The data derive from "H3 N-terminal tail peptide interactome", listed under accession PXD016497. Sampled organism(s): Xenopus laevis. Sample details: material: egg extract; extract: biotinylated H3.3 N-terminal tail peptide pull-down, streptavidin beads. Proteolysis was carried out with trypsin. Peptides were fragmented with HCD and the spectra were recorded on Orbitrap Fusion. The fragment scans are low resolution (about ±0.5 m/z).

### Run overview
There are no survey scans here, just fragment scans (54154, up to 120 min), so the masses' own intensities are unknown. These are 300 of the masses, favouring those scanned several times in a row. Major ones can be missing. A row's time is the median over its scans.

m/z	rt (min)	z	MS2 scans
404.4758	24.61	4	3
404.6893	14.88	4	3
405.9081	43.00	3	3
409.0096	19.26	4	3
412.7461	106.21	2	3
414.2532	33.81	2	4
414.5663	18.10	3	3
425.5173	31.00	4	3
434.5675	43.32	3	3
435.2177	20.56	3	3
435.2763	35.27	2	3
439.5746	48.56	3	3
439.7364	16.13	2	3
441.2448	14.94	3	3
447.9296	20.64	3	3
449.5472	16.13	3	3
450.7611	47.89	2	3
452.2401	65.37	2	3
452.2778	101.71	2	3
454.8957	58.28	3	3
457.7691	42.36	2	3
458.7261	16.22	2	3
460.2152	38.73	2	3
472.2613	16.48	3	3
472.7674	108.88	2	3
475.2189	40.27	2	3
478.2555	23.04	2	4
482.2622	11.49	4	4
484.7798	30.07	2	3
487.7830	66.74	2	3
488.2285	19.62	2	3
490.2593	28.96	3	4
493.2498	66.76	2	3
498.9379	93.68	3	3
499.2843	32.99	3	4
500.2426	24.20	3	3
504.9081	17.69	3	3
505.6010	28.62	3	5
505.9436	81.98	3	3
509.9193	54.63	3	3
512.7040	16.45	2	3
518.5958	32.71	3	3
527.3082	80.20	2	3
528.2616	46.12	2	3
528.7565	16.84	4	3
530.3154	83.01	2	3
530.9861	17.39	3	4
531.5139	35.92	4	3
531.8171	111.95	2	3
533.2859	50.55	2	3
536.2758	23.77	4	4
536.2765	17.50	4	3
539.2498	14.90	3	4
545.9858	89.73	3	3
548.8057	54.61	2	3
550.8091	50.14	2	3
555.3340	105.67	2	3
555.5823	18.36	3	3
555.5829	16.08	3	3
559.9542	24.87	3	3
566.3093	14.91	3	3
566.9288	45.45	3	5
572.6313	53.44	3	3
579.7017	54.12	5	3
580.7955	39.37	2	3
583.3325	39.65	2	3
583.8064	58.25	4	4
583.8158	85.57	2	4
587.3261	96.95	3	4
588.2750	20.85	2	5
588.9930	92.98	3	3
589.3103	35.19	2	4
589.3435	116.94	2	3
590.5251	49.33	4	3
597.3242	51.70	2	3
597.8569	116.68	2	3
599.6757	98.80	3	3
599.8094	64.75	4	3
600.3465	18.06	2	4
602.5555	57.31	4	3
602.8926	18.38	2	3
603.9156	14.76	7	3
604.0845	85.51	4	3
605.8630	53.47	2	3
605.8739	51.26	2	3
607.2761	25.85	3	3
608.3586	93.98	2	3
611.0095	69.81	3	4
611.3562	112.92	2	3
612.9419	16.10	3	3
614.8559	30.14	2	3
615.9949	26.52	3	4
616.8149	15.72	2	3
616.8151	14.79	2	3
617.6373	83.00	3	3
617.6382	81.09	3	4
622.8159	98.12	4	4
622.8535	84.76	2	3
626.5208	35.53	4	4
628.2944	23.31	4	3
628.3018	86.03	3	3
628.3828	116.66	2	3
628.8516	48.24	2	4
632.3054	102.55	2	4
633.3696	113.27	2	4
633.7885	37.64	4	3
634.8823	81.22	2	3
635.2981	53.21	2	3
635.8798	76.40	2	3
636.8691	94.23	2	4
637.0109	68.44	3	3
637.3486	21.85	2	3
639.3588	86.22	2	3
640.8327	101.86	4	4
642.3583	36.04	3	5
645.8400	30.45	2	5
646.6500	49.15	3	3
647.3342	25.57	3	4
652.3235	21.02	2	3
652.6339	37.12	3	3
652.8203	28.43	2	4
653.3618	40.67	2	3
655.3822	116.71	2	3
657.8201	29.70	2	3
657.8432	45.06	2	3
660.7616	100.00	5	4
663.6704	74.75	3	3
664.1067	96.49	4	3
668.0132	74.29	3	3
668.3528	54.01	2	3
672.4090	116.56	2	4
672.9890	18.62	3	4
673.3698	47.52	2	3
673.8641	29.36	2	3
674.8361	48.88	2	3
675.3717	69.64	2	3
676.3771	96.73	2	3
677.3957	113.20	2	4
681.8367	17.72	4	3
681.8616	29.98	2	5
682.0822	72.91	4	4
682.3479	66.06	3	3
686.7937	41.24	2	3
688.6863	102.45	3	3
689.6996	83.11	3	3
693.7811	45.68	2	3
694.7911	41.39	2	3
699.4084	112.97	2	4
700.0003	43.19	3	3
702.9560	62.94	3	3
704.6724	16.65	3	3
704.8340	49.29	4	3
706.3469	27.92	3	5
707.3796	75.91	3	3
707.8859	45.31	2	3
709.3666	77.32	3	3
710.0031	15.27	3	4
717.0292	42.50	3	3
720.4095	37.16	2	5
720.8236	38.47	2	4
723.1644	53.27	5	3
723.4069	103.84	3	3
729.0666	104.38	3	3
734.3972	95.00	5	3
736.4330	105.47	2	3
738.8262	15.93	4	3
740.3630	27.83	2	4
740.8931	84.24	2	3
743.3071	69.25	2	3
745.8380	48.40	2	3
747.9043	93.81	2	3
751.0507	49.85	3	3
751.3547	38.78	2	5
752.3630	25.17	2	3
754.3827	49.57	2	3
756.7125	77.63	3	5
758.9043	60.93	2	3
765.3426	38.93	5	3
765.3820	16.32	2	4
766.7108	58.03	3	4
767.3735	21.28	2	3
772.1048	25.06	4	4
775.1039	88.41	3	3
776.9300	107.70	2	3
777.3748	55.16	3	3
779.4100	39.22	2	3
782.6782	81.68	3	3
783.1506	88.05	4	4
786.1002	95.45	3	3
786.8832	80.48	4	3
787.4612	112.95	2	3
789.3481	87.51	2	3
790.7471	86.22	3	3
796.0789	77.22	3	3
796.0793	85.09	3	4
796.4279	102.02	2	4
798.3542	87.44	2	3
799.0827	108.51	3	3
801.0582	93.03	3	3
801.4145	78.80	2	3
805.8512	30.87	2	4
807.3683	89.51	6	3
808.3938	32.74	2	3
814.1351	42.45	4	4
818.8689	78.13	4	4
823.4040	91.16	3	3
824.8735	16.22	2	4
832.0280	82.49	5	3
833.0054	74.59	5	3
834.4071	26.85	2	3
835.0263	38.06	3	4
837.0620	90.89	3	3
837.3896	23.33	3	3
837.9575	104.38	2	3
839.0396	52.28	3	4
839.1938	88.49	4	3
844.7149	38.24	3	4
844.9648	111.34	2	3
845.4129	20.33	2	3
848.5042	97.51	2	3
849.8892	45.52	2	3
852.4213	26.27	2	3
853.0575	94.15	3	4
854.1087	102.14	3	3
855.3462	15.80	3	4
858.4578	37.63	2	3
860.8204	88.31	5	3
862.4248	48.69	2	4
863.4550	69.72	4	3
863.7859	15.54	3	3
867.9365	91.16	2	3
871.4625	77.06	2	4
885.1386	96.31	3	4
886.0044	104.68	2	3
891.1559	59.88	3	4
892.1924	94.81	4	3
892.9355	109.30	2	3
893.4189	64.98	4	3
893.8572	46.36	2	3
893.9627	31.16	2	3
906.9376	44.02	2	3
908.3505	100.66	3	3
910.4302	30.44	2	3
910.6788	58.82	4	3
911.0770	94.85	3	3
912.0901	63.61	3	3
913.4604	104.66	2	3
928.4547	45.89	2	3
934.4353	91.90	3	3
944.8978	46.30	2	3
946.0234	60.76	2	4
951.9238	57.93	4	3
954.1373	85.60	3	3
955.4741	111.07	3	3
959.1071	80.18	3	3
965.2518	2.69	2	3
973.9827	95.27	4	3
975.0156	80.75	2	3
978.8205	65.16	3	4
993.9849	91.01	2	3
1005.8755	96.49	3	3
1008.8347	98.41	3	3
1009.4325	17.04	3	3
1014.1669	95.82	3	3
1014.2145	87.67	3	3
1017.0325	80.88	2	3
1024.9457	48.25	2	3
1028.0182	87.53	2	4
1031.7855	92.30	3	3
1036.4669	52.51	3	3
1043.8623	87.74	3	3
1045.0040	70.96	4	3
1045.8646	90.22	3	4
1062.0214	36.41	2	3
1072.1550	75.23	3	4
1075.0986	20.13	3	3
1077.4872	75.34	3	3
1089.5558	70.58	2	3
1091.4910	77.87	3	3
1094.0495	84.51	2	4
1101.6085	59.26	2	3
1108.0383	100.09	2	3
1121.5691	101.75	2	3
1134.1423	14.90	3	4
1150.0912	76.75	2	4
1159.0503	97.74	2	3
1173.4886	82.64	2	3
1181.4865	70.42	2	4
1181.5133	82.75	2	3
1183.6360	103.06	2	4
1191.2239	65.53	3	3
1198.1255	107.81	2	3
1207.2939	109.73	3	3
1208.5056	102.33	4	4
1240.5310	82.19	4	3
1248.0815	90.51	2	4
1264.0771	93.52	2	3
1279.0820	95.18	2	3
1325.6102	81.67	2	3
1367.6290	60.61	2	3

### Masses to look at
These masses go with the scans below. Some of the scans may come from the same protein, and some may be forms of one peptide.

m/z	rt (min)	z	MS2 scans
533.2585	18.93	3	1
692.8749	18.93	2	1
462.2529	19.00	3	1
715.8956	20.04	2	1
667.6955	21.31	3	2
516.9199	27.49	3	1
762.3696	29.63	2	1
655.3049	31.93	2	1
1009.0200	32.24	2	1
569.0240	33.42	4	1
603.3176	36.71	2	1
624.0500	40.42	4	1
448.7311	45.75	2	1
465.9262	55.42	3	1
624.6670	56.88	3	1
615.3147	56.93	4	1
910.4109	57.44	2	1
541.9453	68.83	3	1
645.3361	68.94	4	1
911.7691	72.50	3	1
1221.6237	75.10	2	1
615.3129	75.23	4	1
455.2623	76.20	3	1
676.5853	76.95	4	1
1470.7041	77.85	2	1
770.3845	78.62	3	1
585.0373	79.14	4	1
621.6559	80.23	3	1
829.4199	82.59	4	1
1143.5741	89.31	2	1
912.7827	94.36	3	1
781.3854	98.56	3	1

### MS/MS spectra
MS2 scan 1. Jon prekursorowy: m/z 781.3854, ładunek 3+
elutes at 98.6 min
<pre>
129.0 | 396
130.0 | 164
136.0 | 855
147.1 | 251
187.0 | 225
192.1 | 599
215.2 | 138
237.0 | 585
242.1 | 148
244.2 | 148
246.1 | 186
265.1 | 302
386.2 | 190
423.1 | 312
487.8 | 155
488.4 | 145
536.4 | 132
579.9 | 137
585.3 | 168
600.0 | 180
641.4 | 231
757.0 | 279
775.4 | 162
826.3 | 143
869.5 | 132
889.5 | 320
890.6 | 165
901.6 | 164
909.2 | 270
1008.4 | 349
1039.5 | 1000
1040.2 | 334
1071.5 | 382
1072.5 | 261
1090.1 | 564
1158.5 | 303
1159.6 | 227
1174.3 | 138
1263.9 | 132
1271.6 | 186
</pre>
Call: YTGNEAQDVEKVVEDIEYLK, 0.90
From: a variant or close relative of NADH dehydrogenase [ubiquinone] 1 alpha subcomplex subunit 10, mitochondrial (ndufa10.S, Q6NTQ9)
Labelled peaks:
- y18(2+), 1039.5
- imm. Y, 136.0
- a2, 237.0
- y19(2+), 1090.1
- y1-H2O, 129.0
- y8, 1008.4
- y15(2+), 889.5
- y3, 423.1
- b2, 265.1
- y7, 909.2
- y1, 147.1
- precursor-H2O(3+), 775.4
- y2-H2O, 242.1

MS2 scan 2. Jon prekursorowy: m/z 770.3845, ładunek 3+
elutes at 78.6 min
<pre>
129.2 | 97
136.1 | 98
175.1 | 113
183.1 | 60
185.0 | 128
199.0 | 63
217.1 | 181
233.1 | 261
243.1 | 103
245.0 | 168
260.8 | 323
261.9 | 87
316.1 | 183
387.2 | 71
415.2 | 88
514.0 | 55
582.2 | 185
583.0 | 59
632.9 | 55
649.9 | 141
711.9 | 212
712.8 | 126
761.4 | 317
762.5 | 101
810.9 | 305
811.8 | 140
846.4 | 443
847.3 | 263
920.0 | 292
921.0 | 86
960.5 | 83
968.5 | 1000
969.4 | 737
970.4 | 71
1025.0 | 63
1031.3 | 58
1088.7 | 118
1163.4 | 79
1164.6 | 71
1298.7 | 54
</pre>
Call: EMIPFAVVGSDQEYQINGRR, 0.99
From: Septin-9 isoform X1 (septin9.L, A0A1L8EUK6)
Labelled peaks:
- y17(2+), 968.5
- y15(2+), 846.4
- b2, 260.8
- y13(2+), 761.4
- y14(2+), 810.9
- y16(2+), 920.0
- a2, 233.1
- y12(2+), 711.9
- y9(2+), 582.2
- y1, 175.1
- b2-H2O, 243.1
- imm. Y, 136.1
- y9, 1163.4
- y9+i, 1164.6
- y18(2+), 1025.0
- b10, 1031.3

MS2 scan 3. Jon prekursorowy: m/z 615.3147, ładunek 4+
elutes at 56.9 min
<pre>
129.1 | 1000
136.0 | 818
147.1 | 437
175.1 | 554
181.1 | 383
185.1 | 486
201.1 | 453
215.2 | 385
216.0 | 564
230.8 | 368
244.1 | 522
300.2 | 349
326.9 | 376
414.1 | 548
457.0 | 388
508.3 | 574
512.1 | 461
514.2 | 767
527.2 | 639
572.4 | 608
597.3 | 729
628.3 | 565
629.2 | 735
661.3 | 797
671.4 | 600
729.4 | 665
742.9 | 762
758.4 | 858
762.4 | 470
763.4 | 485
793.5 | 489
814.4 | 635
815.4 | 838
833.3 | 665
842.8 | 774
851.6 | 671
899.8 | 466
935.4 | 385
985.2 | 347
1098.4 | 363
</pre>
Call: RAGELTEDEVERVVTIM(ox)QNPR, 0.99
From: Small ribosomal subunit protein uS13 (rps18.L, Q6NTT2)
Labelled peaks:
- a1, 129.1
- y5, 661.3
- b15(2+), 842.8
- y4, 514.2
- b13(2+), 742.9
- y14(2+), 851.6
- y12(2+), 729.4
- b5, 527.2
- b6, 628.3
- y1, 175.1
- b4, 414.1
- b16(2+), 899.8

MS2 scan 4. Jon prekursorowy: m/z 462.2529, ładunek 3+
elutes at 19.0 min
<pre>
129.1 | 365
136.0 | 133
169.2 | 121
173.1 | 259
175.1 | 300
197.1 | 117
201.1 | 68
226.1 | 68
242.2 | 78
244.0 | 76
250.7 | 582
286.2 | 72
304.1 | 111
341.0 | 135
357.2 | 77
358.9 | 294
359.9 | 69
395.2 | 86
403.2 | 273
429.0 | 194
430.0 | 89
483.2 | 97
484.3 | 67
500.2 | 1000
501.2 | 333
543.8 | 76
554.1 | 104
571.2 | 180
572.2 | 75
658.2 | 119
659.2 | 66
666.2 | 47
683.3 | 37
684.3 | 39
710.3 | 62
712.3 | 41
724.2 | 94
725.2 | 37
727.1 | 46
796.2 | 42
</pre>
Call: LKELNESAPVER, 0.99
From: Phospholipase A-2-activating protein (plaa.L, Q08B76)
Labelled peaks:
- y4, 500.2
- y4(2+), 250.7
- y4+i, 501.2
- y1, 175.1
- y3, 403.2
- y5, 571.2
- y6, 658.2
- y2, 304.1
- b2, 242.2
- b4, 484.3
- y6+i, 659.2
- b6-NH3, 710.3

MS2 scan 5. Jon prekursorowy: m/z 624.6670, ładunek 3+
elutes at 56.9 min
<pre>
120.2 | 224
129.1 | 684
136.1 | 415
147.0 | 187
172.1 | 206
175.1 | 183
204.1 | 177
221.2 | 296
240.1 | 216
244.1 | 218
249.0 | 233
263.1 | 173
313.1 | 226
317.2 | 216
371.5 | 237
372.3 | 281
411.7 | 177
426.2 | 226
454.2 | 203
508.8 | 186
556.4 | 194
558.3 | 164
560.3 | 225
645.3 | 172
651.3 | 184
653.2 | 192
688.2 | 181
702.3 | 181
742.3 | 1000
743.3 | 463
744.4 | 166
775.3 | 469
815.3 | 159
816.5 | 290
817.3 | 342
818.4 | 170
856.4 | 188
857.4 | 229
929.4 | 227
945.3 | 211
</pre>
Call: KEPVTFDQANPSQILGK, 0.99
From: Phospholipase A-2-activating protein (plaa.L, Q08B76)
Labelled peaks:
- y7, 742.3
- y1-H2O, 129.1
- y7+i, 743.3
- b7, 817.3
- a4, 426.2
- b2-H2O, 240.1
- y3, 317.2
- b8, 945.3
- b4, 454.2
- y8, 856.4
- y1, 147.0
- b9(2+), 508.8
- b6, 702.3
- y2, 204.1
- y6, 645.3
- b7+i, 818.4
- y5, 558.3

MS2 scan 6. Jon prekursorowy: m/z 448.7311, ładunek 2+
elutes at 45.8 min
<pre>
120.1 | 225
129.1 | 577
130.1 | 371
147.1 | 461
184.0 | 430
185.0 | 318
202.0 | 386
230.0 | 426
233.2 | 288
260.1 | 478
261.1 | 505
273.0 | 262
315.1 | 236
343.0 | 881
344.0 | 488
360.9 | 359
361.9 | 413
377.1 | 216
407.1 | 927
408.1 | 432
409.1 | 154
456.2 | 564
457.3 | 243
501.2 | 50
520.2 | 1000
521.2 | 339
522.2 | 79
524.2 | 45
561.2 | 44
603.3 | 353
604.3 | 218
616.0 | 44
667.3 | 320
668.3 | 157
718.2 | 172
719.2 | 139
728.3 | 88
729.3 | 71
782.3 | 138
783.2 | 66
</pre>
Call: NDFIM(ox)LK, 0.90; else NDFIM(ox)IK, 0.05
Mass alone cannot separate the I and L versions.
From: Large ribosomal subunit protein uL3 (rpl3.L, Q7ZYR1)
Labelled peaks, assuming the first:
- y4, 520.2
- y3, 407.1
- y1-H2O, 129.1
- y4(2+), 261.1
- y2, 260.1
- y1, 147.1
- b2, 230.0
- a2, 202.0
- y4+i, 521.2
- y5, 667.3
- imm. F, 120.1
- b3, 377.1
- y5+i, 668.3
- y6, 782.3
- y6+i, 783.2

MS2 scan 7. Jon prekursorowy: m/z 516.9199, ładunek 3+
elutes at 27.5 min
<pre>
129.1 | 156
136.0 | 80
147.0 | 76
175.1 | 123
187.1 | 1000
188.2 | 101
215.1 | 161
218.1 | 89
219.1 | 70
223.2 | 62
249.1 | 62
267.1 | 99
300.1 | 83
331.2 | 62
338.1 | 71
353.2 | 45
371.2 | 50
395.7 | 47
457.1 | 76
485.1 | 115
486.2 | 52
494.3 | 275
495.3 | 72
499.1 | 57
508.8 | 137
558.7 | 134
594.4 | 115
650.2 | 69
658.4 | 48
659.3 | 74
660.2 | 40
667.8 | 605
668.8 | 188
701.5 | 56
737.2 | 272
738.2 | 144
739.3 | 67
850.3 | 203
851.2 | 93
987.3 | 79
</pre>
Call: TIFAEHISDECKR, 0.99
From: Large ribosomal subunit protein uL3 (rpl3.L, Q7ZYR1)
Labelled peaks:
- a2, 187.1
- y11(2+), 667.8
- y8(2+), 494.3
- y6, 737.2
- y7, 850.3
- b2, 215.1
- y6+i, 738.2
- y9(2+), 558.7
- y1, 175.1
- y10(2+), 594.4
- y8-H2O(2+), 485.1
- y7+i, 851.2
- y8, 987.3
- y5, 650.2

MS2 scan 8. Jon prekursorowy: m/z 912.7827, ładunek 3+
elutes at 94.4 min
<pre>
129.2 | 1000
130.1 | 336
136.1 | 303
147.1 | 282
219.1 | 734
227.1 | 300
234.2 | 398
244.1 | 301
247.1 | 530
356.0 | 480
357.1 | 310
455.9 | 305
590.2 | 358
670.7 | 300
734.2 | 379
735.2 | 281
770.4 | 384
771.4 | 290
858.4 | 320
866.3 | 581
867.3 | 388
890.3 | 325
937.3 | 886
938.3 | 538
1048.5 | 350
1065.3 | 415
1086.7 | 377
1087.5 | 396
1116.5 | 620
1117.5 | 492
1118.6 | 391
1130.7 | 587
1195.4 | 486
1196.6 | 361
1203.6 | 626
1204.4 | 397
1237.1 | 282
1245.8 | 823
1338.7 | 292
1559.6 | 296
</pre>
Call: VFTESPDRIASPEEIQAFENELSK, 0.99
From: Phospholipase A-2-activating protein (plaa.L, Q08B76)
Labelled peaks:
- y8, 937.3
- y22(2+), 1245.8
- a2, 219.1
- b11, 1203.6
- b10, 1116.5
- y20(2+), 1130.7
- y7, 866.3
- y8+i, 938.3
- b2, 247.1
- b10+i, 1117.5
- b21(2+) or y21(2+), 1195.4
- y9, 1065.3
- y2, 234.2
- b11+i, 1204.4
- y19(2+), 1087.5
- y7+i, 867.3
- y5, 590.2
- y1, 147.1
- y22-NH3(2+) or y22-H2O(2+), 1237.1

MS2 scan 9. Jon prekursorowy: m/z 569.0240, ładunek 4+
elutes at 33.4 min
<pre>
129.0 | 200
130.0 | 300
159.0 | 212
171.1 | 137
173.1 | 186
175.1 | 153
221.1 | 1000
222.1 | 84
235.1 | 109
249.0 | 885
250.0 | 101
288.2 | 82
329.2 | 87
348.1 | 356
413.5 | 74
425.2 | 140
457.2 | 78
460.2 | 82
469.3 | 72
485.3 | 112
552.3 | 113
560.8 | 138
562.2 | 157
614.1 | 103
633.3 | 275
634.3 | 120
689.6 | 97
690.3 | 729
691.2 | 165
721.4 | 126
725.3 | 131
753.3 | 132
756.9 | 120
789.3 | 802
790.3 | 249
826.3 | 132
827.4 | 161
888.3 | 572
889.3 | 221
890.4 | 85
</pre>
Call: FDKSPWTEQNDVTYHHLR, 0.90
From: a variant or close relative of NADH dehydrogenase [ubiquinone] 1 alpha subcomplex subunit 10, mitochondrial (ndufa10.S, Q6NTQ9)
Labelled peaks:
- imm. W, 159.0
- y4, 562.2
- y1, 175.1
- y3, 425.2
- y6, 826.3
- y5, 725.3
- y12(2+), 756.9
- a2, 235.1
- y2, 288.2
- b4-H2O, 460.2
- y6(2+), 413.5

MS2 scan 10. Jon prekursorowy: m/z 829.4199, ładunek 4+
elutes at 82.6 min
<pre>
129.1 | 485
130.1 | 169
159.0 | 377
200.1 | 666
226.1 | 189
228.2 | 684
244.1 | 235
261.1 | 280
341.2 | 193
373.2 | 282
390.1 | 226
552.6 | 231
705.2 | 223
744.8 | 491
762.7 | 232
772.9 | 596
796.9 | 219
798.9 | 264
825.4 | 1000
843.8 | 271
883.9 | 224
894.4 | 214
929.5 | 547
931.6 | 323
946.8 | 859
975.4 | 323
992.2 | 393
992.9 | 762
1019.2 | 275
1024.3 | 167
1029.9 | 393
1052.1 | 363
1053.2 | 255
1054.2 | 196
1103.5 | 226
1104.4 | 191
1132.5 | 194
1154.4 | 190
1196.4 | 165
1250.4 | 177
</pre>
Call: NIIHGSDSVESANKEIALWFKDEELVENK, 0.90
From: Nucleoside diphosphate kinase A1 (P70010)
Labelled peaks:
- y25(3+), 946.8
- b2, 228.2
- a2, 200.1
- y1-H2O, 129.1
- y26(3+), 992.2
- y27(3+), 1029.9
- imm. W, 159.0
- y8, 975.4
- y2, 261.1
- y2-NH3, 244.1
- y3, 390.1
- y9, 1103.5
- b17(2+), 883.9
- y19(2+), 1132.5
- b3, 341.2
- y9+i, 1104.4
- y10, 1250.4
- y20(2+), 1196.4

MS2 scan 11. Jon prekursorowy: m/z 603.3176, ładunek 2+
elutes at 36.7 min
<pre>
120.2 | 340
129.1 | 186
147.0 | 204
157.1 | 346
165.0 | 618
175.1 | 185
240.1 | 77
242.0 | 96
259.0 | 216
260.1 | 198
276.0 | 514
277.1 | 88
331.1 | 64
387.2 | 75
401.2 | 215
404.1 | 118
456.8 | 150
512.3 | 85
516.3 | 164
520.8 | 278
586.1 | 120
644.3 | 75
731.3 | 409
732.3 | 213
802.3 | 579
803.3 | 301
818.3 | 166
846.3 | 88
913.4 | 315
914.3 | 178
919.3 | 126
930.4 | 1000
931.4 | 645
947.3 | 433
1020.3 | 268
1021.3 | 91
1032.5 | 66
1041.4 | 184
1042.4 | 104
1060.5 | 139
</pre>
Call: FQQASQDLLR, 0.99
From: Nucleoside diphosphate kinase A1 (P70010)
Labelled peaks:
- y8, 930.4
- y8+i, 931.4
- y7, 802.3
- b2, 276.0
- y6, 731.3
- y1-H2O, 157.1
- y8-NH3, 913.4
- y7+i, 803.3
- y9-H2O(2+), 520.8
- b2-NH3, 259.0
- y3, 401.2
- y6+i, 732.3
- y1, 175.1
- y9-NH3, 1041.4
- y8-NH3+i, 914.3
- y4, 516.3
- y8-H2O(2+), 456.8
- b3, 404.1
- y9-NH3+i, 1042.4
- y5, 644.3
- b3-NH3, 387.2

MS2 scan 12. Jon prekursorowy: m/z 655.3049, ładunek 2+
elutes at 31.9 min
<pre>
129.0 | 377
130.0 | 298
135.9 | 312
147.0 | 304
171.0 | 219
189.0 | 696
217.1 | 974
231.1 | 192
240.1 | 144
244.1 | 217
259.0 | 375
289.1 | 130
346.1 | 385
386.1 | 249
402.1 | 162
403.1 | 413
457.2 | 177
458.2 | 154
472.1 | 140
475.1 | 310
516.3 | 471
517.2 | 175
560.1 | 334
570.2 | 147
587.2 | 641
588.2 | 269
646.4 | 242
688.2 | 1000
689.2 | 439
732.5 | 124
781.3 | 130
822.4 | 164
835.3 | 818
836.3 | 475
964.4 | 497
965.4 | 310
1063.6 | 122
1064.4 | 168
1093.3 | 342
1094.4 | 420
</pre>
Call: SEEEFTAINNR, 0.99
From: Lysine--tRNA ligase (XELAEV_18024946mg, A0A974D0Z8)
Labelled peaks:
- y6, 688.2
- b2, 217.1
- y7, 835.3
- a2, 189.0
- y5, 587.2
- y8, 964.4
- y7+i, 836.3
- y4, 516.3
- y6+i, 689.2
- y3, 403.1
- b3, 346.1
- y9, 1093.3
- b4, 475.1
- y8+i, 965.4
- y5+i, 588.2
- y3-NH3, 386.1
- precursor-H2O(2+), 646.4
- b4-H2O, 457.2
- y4+i, 517.2
- y5-NH3, 570.2
- y2, 289.1

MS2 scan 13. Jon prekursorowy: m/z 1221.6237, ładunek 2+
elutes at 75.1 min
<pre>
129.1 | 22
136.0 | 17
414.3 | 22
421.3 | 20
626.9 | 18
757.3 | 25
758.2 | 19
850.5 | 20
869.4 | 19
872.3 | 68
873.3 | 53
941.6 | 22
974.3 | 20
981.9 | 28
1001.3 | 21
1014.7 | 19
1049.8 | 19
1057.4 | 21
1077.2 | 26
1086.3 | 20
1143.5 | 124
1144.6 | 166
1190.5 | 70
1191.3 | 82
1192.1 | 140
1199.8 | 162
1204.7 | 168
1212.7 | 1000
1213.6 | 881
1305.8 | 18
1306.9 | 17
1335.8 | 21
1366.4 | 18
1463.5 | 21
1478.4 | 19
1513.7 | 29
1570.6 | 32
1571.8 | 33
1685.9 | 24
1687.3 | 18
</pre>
Call: RAGELTEDEVERVVTIMQNPR, 0.90
From: Small ribosomal subunit protein uS13 (rps18.L, Q6NTT2)
Labelled peaks:
- precursor-H2O(2+), 1212.7
- y10, 1213.6
- y20(2+), 1143.5
- b8, 872.3
- y13+i, 1571.8
- y13, 1570.6
- b7, 757.3
- y14, 1685.9
- b4, 414.3
- a1, 129.1
- y9, 1057.4
- b9, 1001.3

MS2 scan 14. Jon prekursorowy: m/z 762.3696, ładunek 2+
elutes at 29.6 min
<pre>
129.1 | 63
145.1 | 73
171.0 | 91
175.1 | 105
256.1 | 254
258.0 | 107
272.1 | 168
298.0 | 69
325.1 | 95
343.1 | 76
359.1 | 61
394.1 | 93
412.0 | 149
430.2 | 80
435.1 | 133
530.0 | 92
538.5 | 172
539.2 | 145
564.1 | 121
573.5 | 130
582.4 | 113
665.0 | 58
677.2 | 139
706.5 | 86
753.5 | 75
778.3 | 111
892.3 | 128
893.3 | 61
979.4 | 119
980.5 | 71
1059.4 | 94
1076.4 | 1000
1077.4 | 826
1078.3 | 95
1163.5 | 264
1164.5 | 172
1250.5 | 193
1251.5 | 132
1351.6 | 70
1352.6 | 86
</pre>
Call: ATTSSPSNTIEYPR, 0.99
From: Zinc finger protein 830 (znf830, Q63ZM9)
Labelled peaks:
- y9, 1076.4
- y9+i, 1077.4
- y10, 1163.5
- b3-H2O, 256.1
- y11, 1250.5
- y10+i, 1164.5
- y2, 272.1
- y9(2+), 539.2
- y5, 677.2
- y3, 435.1
- y11+i, 1251.5
- y7, 892.3
- y4, 564.1
- y8, 979.4
- y10(2+), 582.4
- y6, 778.3
- y1, 175.1
- y9-NH3, 1059.4
- b5-H2O, 430.2
- b4-H2O, 343.1
- precursor-H2O(2+), 753.5
- a2, 145.1
- y8+i, 980.5
- y12, 1351.6
- y7+i, 893.3

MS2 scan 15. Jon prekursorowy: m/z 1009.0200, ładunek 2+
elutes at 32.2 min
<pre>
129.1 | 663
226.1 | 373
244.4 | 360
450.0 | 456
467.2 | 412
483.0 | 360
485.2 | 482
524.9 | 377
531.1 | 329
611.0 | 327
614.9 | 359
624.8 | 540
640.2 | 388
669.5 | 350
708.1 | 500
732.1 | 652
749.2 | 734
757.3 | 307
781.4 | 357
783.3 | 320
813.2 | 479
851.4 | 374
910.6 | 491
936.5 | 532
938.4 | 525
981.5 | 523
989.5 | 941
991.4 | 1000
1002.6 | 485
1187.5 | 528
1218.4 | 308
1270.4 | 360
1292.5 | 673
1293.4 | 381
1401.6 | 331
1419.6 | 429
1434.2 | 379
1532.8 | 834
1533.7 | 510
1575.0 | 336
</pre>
Call: AATQLLQSQAQQASSQQTK, 0.90
From: a variant or close relative of Septin 11 S homeolog isoform X1 (septin11.S, A0A8J1LQ52)
Labelled peaks:
- y14, 1532.8
- y7, 749.2
- y1-H2O, 129.1
- y17(2+), 938.4
- y14+i, 1533.7
- b5, 485.2
- b8, 813.2
- y13, 1419.6
- b5-H2O, 467.2
- b3-H2O, 226.1

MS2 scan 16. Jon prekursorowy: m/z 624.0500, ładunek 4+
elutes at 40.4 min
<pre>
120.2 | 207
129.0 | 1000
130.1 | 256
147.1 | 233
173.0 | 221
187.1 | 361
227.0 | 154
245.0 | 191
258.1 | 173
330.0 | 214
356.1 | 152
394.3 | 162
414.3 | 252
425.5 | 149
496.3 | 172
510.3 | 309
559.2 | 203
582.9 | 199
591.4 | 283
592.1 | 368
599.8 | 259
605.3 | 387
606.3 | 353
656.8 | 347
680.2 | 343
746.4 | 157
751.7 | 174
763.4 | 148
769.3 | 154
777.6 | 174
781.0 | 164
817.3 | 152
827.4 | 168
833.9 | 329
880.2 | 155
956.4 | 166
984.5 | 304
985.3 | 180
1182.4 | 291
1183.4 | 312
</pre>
Call: GSEDHPSASTTKLPEEFFEKEK, 0.90
From: Zinc finger protein 830 (znf830, Q63ZM9)
Labelled peaks:
- y1-H2O, 129.0
- b17(3+), 605.3
- y9(2+), 592.1
- y5, 680.2
- b16(2+), 833.9
- y17(2+), 984.5
- y9, 1182.4
- b12(2+), 599.8
- y6(2+), 414.3
- y1, 147.1
- imm. F, 120.2
- y2-H2O, 258.1
- y6, 827.4
- y7, 956.4
- b8, 781.0
- b15(2+), 769.3
- y12(2+) or b8-H2O, 763.4

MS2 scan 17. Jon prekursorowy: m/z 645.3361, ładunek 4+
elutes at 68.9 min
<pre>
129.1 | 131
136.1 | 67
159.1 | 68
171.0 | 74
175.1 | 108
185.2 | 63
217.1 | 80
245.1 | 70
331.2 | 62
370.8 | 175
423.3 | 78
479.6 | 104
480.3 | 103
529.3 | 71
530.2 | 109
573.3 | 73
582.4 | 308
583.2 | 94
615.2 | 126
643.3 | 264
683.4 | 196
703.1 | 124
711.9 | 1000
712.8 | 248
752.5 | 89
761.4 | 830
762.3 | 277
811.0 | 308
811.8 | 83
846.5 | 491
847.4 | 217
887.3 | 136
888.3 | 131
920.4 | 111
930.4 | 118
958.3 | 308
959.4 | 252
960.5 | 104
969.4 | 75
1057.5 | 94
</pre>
Against scan 2, the neutral mass is about 269.18 Da heavier. Shared peaks include that scan's y1, y9(2+), y12(2+), y13(2+), y14(2+), y15(2+) and y16(2+). Moved by the same mass: that scan's b2 to 530.2 (b4 here).
Call: IREMIPFAVVGSDQEYQINGRR, 0.99
From: Septin-9 isoform X1 (septin9.L, A0A1L8EUK6)
Labelled peaks:
- y12(2+), 711.9
- y13(2+), 761.4
- y15(2+), 846.5
- y9(2+), 582.4
- b8, 958.3
- y14(2+), 811.0
- b5, 643.3
- y11(2+), 683.4
- b6(2+), 370.8
- b7, 887.3
- y5, 615.2
- a8, 930.4
- y16(2+), 920.4
- b4, 530.2
- y1, 175.1
- b8(2+), 479.6
- b9, 1057.5
- b9(2+), 529.3
- y2, 331.2

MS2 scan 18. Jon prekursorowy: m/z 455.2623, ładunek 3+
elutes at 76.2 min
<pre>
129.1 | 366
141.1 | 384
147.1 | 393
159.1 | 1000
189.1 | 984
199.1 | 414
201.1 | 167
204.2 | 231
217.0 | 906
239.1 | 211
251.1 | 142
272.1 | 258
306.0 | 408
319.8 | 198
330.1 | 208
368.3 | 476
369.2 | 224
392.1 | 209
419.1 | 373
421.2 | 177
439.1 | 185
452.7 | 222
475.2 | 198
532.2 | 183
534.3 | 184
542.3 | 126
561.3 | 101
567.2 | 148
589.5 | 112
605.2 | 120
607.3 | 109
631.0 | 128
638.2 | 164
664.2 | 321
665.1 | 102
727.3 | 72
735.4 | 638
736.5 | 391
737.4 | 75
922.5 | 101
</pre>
Call: SELLWPAHILGK, 0.99
From: Zinc finger protein 830 (znf830, Q63ZM9)
Labelled peaks:
- imm. W, 159.1
- a2, 189.1
- b2, 217.0
- y7, 735.4
- y7(2+), 368.3
- y1, 147.1
- y7+i, 736.5
- y1-H2O, 129.1
- y2, 204.2
- b3, 330.1
- y6(2+), 319.8
- y6, 638.2

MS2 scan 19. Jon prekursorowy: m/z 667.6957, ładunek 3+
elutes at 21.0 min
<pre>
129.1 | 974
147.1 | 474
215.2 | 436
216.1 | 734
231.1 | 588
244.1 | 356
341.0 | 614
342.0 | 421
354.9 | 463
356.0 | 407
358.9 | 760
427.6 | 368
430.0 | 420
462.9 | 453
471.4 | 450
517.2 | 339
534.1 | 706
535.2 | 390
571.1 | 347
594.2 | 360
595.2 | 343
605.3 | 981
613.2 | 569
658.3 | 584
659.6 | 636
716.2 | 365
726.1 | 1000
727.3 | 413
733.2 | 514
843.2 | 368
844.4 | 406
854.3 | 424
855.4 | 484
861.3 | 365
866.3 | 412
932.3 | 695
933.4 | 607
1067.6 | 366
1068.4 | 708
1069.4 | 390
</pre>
Call: KAATQLLQSQAQQAGTQTK, 0.99
From: Septin 11 S homeolog isoform X1 (septin11.S, A0A8J1LQ52)
Labelled peaks:
- y6, 605.3
- y5, 534.1
- y9, 932.3
- b6, 613.2
- y7, 733.2
- y1, 147.1
- b9(2+), 471.4
- b8, 854.3
- y16(2+), 866.3
- b8(2+), 427.6
- y8, 861.3
- b11(2+), 571.1

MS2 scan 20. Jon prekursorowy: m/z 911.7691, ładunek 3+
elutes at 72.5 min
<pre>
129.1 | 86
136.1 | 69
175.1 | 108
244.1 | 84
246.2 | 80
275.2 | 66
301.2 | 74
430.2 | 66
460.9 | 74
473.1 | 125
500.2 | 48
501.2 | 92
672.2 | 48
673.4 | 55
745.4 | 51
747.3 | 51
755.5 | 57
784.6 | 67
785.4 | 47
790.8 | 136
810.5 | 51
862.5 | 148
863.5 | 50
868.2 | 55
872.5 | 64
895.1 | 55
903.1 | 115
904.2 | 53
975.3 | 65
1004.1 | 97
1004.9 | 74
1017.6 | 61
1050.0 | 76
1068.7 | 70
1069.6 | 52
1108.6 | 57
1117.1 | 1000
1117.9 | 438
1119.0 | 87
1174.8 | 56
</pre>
Call: VTYHPEGPEGPEYEIDFTPPFRR, 0.90
From: Lysine--tRNA ligase (XELAEV_18024946mg, A0A974D0Z8)
Labelled peaks:
- y19(2+), 1117.1
- y14(2+), 862.5
- y20(3+), 790.8
- y1, 175.1
- y17(2+), 1004.1
- b4, 501.2
- y7(2+), 460.9
- y18(2+), 1068.7
- imm. Y, 136.1
- y8-H2O, 1017.6
- y6-H2O, 755.5
- y5, 672.2
- y12(2+), 785.4

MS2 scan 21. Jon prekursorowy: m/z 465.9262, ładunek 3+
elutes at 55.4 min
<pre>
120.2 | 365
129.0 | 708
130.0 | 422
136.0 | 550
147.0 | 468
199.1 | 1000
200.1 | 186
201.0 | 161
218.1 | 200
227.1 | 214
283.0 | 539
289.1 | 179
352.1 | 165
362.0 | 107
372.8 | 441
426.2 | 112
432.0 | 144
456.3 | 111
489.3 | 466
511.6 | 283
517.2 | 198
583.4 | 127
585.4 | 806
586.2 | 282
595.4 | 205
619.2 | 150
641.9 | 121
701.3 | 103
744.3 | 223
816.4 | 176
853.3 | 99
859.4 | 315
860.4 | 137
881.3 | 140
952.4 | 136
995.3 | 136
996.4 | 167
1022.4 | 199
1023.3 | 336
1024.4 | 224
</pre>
Call: LIFYDLRGEAAK, 0.99
From: Lysine--tRNA ligase (XELAEV_18024946mg, A0A974D0Z8)
Labelled peaks:
- a2, 199.1
- y10(2+), 585.4
- y1-H2O, 129.0
- imm. Y, 136.0
- y1, 147.0
- y7(2+), 372.8
- y8, 859.4
- y9(2+), 511.6
- y7, 744.3
- b2, 227.1
- y2, 218.1
- y9, 1022.4
- y3, 289.1
- y8+i, 860.4
- y11(2+), 641.9

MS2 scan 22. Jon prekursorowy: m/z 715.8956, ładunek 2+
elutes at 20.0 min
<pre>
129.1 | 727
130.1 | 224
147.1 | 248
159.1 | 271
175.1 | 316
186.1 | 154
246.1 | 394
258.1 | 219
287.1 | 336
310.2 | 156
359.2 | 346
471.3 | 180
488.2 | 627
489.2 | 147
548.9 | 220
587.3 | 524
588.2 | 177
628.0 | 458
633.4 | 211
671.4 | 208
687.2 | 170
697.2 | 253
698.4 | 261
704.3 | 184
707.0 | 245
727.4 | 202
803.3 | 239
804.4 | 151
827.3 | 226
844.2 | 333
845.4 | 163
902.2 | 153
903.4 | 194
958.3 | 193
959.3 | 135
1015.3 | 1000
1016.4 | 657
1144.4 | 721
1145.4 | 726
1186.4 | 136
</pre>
Call: KAEAEVVAASSAAVK, 0.90
From: Calpastatin (cast.S, A0A8J1M3W8)
Labelled peaks:
- y1-H2O, 129.1
- y2, 246.1
- y1, 147.1
- precursor-H2O(2+), 707.0
- y9, 803.3
- y7, 633.4
- b7, 727.4
- y8, 704.3
- y8-NH3, 687.2
- y9+i, 804.4

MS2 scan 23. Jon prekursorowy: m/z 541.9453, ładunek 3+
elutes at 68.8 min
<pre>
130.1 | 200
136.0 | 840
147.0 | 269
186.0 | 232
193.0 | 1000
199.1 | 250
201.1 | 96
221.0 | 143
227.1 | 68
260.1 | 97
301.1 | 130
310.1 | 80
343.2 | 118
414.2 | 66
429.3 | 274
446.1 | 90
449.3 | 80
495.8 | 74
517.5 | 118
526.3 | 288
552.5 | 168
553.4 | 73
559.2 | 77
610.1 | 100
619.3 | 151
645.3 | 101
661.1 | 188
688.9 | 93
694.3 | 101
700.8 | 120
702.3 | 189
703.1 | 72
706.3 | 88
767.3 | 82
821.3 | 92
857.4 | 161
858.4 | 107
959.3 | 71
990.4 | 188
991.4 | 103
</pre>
Call: GYNADIGDKMIWLK, 0.99
From: NADH dehydrogenase [ubiquinone] 1 alpha subcomplex subunit 10, mitochondrial (ndufa10.S, Q6NTQ9)
Labelled peaks:
- a2, 193.0
- imm. Y, 136.0
- y1, 147.0
- y1-NH3, 130.1
- y12(2+), 702.3
- y8, 990.4
- y9(2+), 552.5
- b2, 221.0
- y8+i, 991.4
- y11(2+), 645.3
- y10(2+), 610.1
- y2, 260.1
- y3, 446.1
- y4, 559.2
- y8(2+), 495.8

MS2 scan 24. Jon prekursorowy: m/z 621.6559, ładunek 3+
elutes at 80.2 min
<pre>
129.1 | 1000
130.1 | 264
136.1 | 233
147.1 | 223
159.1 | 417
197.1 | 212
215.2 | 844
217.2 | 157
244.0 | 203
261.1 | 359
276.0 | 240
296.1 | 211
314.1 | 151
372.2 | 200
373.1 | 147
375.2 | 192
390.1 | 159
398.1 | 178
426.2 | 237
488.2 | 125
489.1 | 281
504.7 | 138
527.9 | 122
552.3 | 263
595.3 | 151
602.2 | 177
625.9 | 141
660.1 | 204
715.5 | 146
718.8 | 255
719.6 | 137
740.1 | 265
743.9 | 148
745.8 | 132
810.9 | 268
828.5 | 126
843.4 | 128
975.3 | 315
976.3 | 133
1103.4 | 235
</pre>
Compared with scan 10, the neutral mass is about 1451.70 Da lighter. The peaks in common include that scan's y2, y3, y8 and y9.
Call: EIALWFKDEELVENK, 0.99
From: Nucleoside diphosphate kinase A1 (P70010)
Labelled peaks:
- y1-H2O, 129.1
- a2, 215.2
- imm. W, 159.1
- y2, 261.1
- y8, 975.3
- y4, 489.1
- y13(2+), 810.9
- y9(2+), 552.3
- y11(2+), 718.8
- y9, 1103.4
- y1, 147.1
- b3-H2O, 296.1
- y2-NH3, 244.0
- y5, 602.2
- y3, 390.1
- b3, 314.1
- b5-H2O, 595.3
- y10(2+), 625.9
- y8+i, 976.3
- y8(2+), 488.2

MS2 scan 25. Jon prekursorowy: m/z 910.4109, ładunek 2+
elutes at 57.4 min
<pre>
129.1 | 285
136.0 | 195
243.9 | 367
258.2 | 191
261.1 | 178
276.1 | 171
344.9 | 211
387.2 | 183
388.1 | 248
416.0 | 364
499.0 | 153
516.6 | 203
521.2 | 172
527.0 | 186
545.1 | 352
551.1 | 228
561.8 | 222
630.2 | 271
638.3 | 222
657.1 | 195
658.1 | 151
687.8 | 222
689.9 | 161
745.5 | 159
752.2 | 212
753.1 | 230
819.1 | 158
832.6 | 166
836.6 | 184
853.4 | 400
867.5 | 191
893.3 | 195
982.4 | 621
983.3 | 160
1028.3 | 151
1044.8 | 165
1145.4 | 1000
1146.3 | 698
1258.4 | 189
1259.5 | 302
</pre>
Call: GGFGNEIYETNSFQEK, 0.99
From: Thymidylate kinase (dtymk.S, A0A1L8G4G1)
Labelled peaks:
- y9, 1145.4
- y9+i, 1146.3
- y8, 982.4
- y7, 853.4
- b3-H2O, 243.9
- b5-NH3, 416.0
- b6-NH3, 545.1
- y1-H2O, 129.1
- y10(2+), 630.2
- y4, 551.1
- y5, 638.3
- y6, 752.2
- imm. Y, 136.0
- b7-H2O, 657.1
- y2-H2O, 258.2
- y10, 1258.4
- y2, 276.1
- y8+i, 983.3

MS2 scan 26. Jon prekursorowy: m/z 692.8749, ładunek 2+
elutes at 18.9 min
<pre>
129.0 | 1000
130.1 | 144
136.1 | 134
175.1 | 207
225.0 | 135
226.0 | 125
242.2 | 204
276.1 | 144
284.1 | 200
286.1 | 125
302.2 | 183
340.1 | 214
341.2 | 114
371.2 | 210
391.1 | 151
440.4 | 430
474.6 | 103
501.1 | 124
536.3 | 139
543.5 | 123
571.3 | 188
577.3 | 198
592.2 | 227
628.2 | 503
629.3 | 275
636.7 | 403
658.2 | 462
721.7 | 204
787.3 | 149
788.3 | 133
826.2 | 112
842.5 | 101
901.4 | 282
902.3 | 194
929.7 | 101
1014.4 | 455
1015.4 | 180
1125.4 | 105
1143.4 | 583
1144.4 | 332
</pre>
Same neutral mass as scan 4, at another charge and at about the same time. Recurring here: scan 4's b2, y1, y5 and y6.
Call: LKELNESAPVER, 0.99
From: Phospholipase A-2-activating protein (plaa.L, Q08B76)
Labelled peaks:
- y10, 1143.4
- y6, 658.2
- y9, 1014.4
- y11(2+), 636.7
- y10+i, 1144.4
- y8, 901.4
- b3, 371.2
- y1, 175.1
- b2, 242.2
- y8+i, 902.3
- y5, 571.3
- y9+i, 1015.4
- y7, 787.3
- b2-NH3, 225.0
- y2-H2O, 286.1
- y10-H2O, 1125.4

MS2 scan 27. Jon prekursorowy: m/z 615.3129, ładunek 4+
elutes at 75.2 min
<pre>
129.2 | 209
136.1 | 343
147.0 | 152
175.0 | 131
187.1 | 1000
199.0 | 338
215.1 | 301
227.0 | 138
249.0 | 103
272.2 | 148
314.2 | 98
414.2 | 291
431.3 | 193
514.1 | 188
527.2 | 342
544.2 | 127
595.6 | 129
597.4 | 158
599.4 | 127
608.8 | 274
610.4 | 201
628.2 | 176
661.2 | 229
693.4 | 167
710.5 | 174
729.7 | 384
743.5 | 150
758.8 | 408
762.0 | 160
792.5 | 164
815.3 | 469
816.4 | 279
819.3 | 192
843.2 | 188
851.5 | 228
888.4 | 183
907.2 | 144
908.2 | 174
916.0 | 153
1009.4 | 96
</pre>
The same precursor as scan 3, but 18 min later. Recurring here: scan 3's b4, b5, b6, y1, y4, y5 and y14(2+).
Call: RAGELTEDEVERVVTIM(ox)QNPR, 0.99
From: Small ribosomal subunit protein uS13 (rps18.L, Q6NTT2)
Labelled peaks:
- y12(2+) or b19(3+), 729.7
- b5, 527.2
- b4, 414.2
- y5, 661.2
- y14(2+), 851.5
- y4, 514.1
- b6, 628.2
- b12(2+), 693.4
- b14(2+), 792.5
- b20(3+) or y20-H2O(3+), 762.0
- y15(2+), 916.0
- y2, 272.2
- y1, 175.0

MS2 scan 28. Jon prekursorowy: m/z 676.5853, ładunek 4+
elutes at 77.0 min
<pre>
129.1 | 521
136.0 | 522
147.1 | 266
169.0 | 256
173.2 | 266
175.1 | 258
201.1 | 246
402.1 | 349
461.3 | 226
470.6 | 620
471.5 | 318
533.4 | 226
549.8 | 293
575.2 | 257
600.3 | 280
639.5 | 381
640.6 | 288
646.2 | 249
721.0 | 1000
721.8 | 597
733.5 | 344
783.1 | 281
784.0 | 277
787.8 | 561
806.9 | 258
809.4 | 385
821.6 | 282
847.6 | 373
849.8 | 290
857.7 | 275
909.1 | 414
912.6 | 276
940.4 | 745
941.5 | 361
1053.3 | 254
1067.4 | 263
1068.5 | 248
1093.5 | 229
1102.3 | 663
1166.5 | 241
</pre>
Call: VTYHPEGPEGPVYEIDFTPPFRR, 0.90
From: a variant or close relative of Lysine--tRNA ligase (XELAEV_18024946mg, A0A974D0Z8)
Labelled peaks:
- y11(2+), 721.0
- y19(2+), 1102.3
- imm. Y, 136.0
- y10(2+), 639.5
- y14(2+), 847.6
- a2, 173.2
- b10, 1067.4
- y1, 175.1
- y4, 575.2
- y18(2+), 1053.3
- b2, 201.1
- y19-NH3(2+) or y19-H2O(2+), 1093.5

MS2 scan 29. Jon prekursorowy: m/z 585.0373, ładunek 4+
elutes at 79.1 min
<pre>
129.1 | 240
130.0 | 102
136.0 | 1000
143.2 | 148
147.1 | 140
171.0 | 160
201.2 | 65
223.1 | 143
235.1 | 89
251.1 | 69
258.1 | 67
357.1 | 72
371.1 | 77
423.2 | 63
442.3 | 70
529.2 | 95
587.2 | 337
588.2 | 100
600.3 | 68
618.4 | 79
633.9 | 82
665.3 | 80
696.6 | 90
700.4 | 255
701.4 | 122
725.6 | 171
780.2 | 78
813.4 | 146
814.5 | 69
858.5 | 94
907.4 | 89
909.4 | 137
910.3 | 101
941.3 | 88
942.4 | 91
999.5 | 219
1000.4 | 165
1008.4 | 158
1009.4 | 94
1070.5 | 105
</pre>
Call: YSGNEAHDVEKVVEDIEYLK, 0.99
From: NADH dehydrogenase [ubiquinone] 1 alpha subcomplex subunit 10, mitochondrial (ndufa10.S, Q6NTQ9)
Labelled peaks:
- imm. Y, 136.0
- y1-H2O, 129.1
- y8, 1008.4
- a2, 223.1
- y1, 147.1
- y7, 909.4
- y7+i, 910.3
- y14(2+), 858.5
- y8+i, 1009.4
- y18(3+), 696.6
- y10(2+), 618.4
- y6, 780.2
- b2, 251.1
- y3, 423.2

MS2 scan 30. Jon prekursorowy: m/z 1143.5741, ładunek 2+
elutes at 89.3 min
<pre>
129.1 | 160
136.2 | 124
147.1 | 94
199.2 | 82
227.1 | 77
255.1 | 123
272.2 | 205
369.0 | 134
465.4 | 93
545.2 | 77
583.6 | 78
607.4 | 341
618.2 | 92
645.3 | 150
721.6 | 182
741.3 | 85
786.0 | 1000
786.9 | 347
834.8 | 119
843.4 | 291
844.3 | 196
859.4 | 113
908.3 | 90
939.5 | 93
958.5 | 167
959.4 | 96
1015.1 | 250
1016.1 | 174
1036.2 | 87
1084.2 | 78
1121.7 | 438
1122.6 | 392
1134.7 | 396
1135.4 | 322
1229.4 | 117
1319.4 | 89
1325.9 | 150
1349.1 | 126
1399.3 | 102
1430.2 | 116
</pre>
Call: AGELTEDEVERVVTIMQNPR, 0.99
From: Small ribosomal subunit protein uS13 (rps18.L, Q6NTT2)
Labelled peaks:
- y13(2+), 786.0
- precursor-H2O(2+), 1134.7
- y10(2+), 607.4
- precursor-NH3(2+), 1135.4
- y14(2+), 843.4
- y17(2+), 1015.1
- y2, 272.2
- y12(2+), 721.6
- y8, 958.5
- b2, 129.1
- y5, 645.3
- y2-NH3, 255.1
- y7, 859.4
- y8+i, 959.4
- y6-NH3, 741.3

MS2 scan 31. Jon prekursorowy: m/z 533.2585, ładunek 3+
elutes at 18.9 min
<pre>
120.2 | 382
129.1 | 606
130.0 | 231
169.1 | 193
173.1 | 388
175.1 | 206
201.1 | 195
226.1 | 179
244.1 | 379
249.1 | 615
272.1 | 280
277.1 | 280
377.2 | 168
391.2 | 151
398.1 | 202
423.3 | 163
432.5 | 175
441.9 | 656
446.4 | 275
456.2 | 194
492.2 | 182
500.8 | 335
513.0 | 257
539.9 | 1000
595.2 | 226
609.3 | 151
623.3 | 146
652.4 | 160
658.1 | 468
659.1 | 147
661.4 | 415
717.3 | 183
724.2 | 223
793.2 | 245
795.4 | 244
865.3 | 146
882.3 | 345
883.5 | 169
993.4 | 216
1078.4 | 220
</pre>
Call: FENEPVSHSEPAVR, 0.99
From: Septin 11 S homeolog isoform X1 (septin11.S, A0A8J1LQ52)
Labelled peaks:
- y10(2+), 539.9
- y8(2+), 441.9
- a2, 249.1
- y6, 658.1
- y12(2+), 661.4
- y3(2+), 173.1
- imm. F, 120.2
- y8, 882.3
- b2, 277.1
- y7, 795.4
- y11-H2O(2+), 595.2
- y10, 1078.4
- y1, 175.1
- y7(2+), 398.1
- a4, 492.2
- y8+i, 883.5
- y12-H2O(2+), 652.4
- b3, 391.2
- y6+i, 659.1
- y8-NH3, 865.3

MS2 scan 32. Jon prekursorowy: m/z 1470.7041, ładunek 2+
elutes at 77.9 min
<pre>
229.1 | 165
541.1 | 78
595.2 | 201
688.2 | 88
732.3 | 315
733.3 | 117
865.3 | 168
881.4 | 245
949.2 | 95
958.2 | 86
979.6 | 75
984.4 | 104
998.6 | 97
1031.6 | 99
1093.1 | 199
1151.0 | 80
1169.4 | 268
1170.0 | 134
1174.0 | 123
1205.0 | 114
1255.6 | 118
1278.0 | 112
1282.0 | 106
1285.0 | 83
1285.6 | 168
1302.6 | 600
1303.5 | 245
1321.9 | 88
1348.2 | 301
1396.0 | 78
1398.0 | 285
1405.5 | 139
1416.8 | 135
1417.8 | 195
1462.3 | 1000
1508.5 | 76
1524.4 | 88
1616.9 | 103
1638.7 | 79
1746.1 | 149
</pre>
Call: NNASTDYDLSDKSINPLGGFVHYGEVK, 0.90
From: Large ribosomal subunit protein uL3 (rpl3.L, Q7ZYR1)
Labelled peaks:
- y12, 1302.6
- y6, 732.3
- b25(2+), 1348.2
- b8, 881.4
- y12+i, 1303.5
- y5, 595.2
- y12-NH3, 1285.6
- b2, 229.1
- y13, 1416.8
- y21(2+), 1170.0
- y6+i, 733.3
- y23(2+), 1278.0
- y15, 1616.9
- b14, 1524.4
- b15, 1638.7

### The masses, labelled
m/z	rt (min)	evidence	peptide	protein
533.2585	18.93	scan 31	FENEPVSHSEPAVR	septin11.S
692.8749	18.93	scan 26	LKELNESAPVER	plaa.L
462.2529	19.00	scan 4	LKELNESAPVER	plaa.L
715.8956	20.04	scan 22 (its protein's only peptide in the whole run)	KAEAEVVAASSAAVK	cast.S (rests on one peptide)
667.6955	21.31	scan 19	KAATQLLQSQAQQAGTQTK	septin11.S
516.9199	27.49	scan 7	TIFAEHISDECKR	rpl3.L
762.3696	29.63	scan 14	ATTSSPSNTIEYPR	znf830
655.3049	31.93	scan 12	SEEEFTAINNR	Lysine--tRNA ligase (A0A974D0Z8)
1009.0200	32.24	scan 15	AATQLLQSQAQQASSQQTK	a variant or close relative of septin11.S
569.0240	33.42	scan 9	FDKSPWTEQNDVTYHHLR	a variant or close relative of ndufa10.S
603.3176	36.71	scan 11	FQQASQDLLR	Nucleoside diphosphate kinase A1 (P70010)
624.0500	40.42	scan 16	GSEDHPSASTTKLPEEFFEKEK	znf830
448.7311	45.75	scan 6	NDFIM(ox)LK	rpl3.L
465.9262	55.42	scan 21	LIFYDLRGEAAK	Lysine--tRNA ligase (A0A974D0Z8)
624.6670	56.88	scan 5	KEPVTFDQANPSQILGK	plaa.L
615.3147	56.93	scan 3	RAGELTEDEVERVVTIM(ox)QNPR	rps18.L
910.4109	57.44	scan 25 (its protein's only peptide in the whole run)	GGFGNEIYETNSFQEK	dtymk.S (rests on one peptide)
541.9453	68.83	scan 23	GYNADIGDKMIWLK	ndufa10.S
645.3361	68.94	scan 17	IREMIPFAVVGSDQEYQINGRR	septin9.L
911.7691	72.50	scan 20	VTYHPEGPEGPEYEIDFTPPFRR	Lysine--tRNA ligase (A0A974D0Z8)
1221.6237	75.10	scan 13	RAGELTEDEVERVVTIMQNPR	rps18.L
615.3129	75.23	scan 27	RAGELTEDEVERVVTIM(ox)QNPR	rps18.L
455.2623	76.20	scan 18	SELLWPAHILGK	znf830
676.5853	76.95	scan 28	VTYHPEGPEGPVYEIDFTPPFRR	a variant or close relative of Lysine--tRNA ligase (A0A974D0Z8)
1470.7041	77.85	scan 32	NNASTDYDLSDKSINPLGGFVHYGEVK	rpl3.L
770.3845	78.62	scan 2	EMIPFAVVGSDQEYQINGRR	septin9.L
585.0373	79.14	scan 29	YSGNEAHDVEKVVEDIEYLK	ndufa10.S
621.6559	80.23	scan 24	EIALWFKDEELVENK	Nucleoside diphosphate kinase A1 (P70010)
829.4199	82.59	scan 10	NIIHGSDSVESANKEIALWFKDEELVENK	Nucleoside diphosphate kinase A1 (P70010)
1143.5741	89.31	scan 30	AGELTEDEVERVVTIMQNPR	rps18.L
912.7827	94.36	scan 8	VFTESPDRIASPEEIQAFENELSK	plaa.L
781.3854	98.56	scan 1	YTGNEAQDVEKVVEDIEYLK	a variant or close relative of ndufa10.S

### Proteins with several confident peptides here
- Scans 1, 9, 23 and 29: 4 peptides of NADH dehydrogenase [ubiquinone] 1 alpha subcomplex subunit 10, mitochondrial (ndufa10.S, Q6NTQ9) or of its close relatives.
- Scans 2 and 17: 2 peptides of Septin-9 isoform X1 (septin9.L, A0A1L8EUK6). These scans cover residues 482-503 of its 576 residues.
- Scans 3, 13, 27 and 30: 2 peptides of Small ribosomal subunit protein uS13 (rps18.L, Q6NTT2). These scans cover residues 55-75 of its 152 residues.
- Scans 4, 5, 8 and 26: 3 peptides of Phospholipase A-2-activating protein (plaa.L, Q08B76). These scans cover residues 302-325 and 542-570 of its 799 residues.
- Scans 6, 7 and 32: 3 peptides of Large ribosomal subunit protein uL3 (rpl3.L, Q7ZYR1). These scans cover residues 104-116 and 301-334 of its 403 residues.
- Scans 10, 11 and 24: 3 peptides of Nucleoside diphosphate kinase A1 (P70010). These scans cover residues 41-50 and 116-144 of its 154 residues.
- Scans 12, 20, 21 and 28: 4 peptides of Lysine--tRNA ligase (XELAEV_18024946mg, A0A974D0Z8) or of its close relatives.
- Scans 14, 16 and 18: 3 peptides of Zinc finger protein 830 (znf830, Q63ZM9). These scans cover residues 56-67, 81-94 and 113-134 of its 356 residues.
- Scans 15, 19 and 31: 3 peptides of Septin 11 S homeolog isoform X1 (septin11.S, A0A8J1LQ52) or of its close relatives.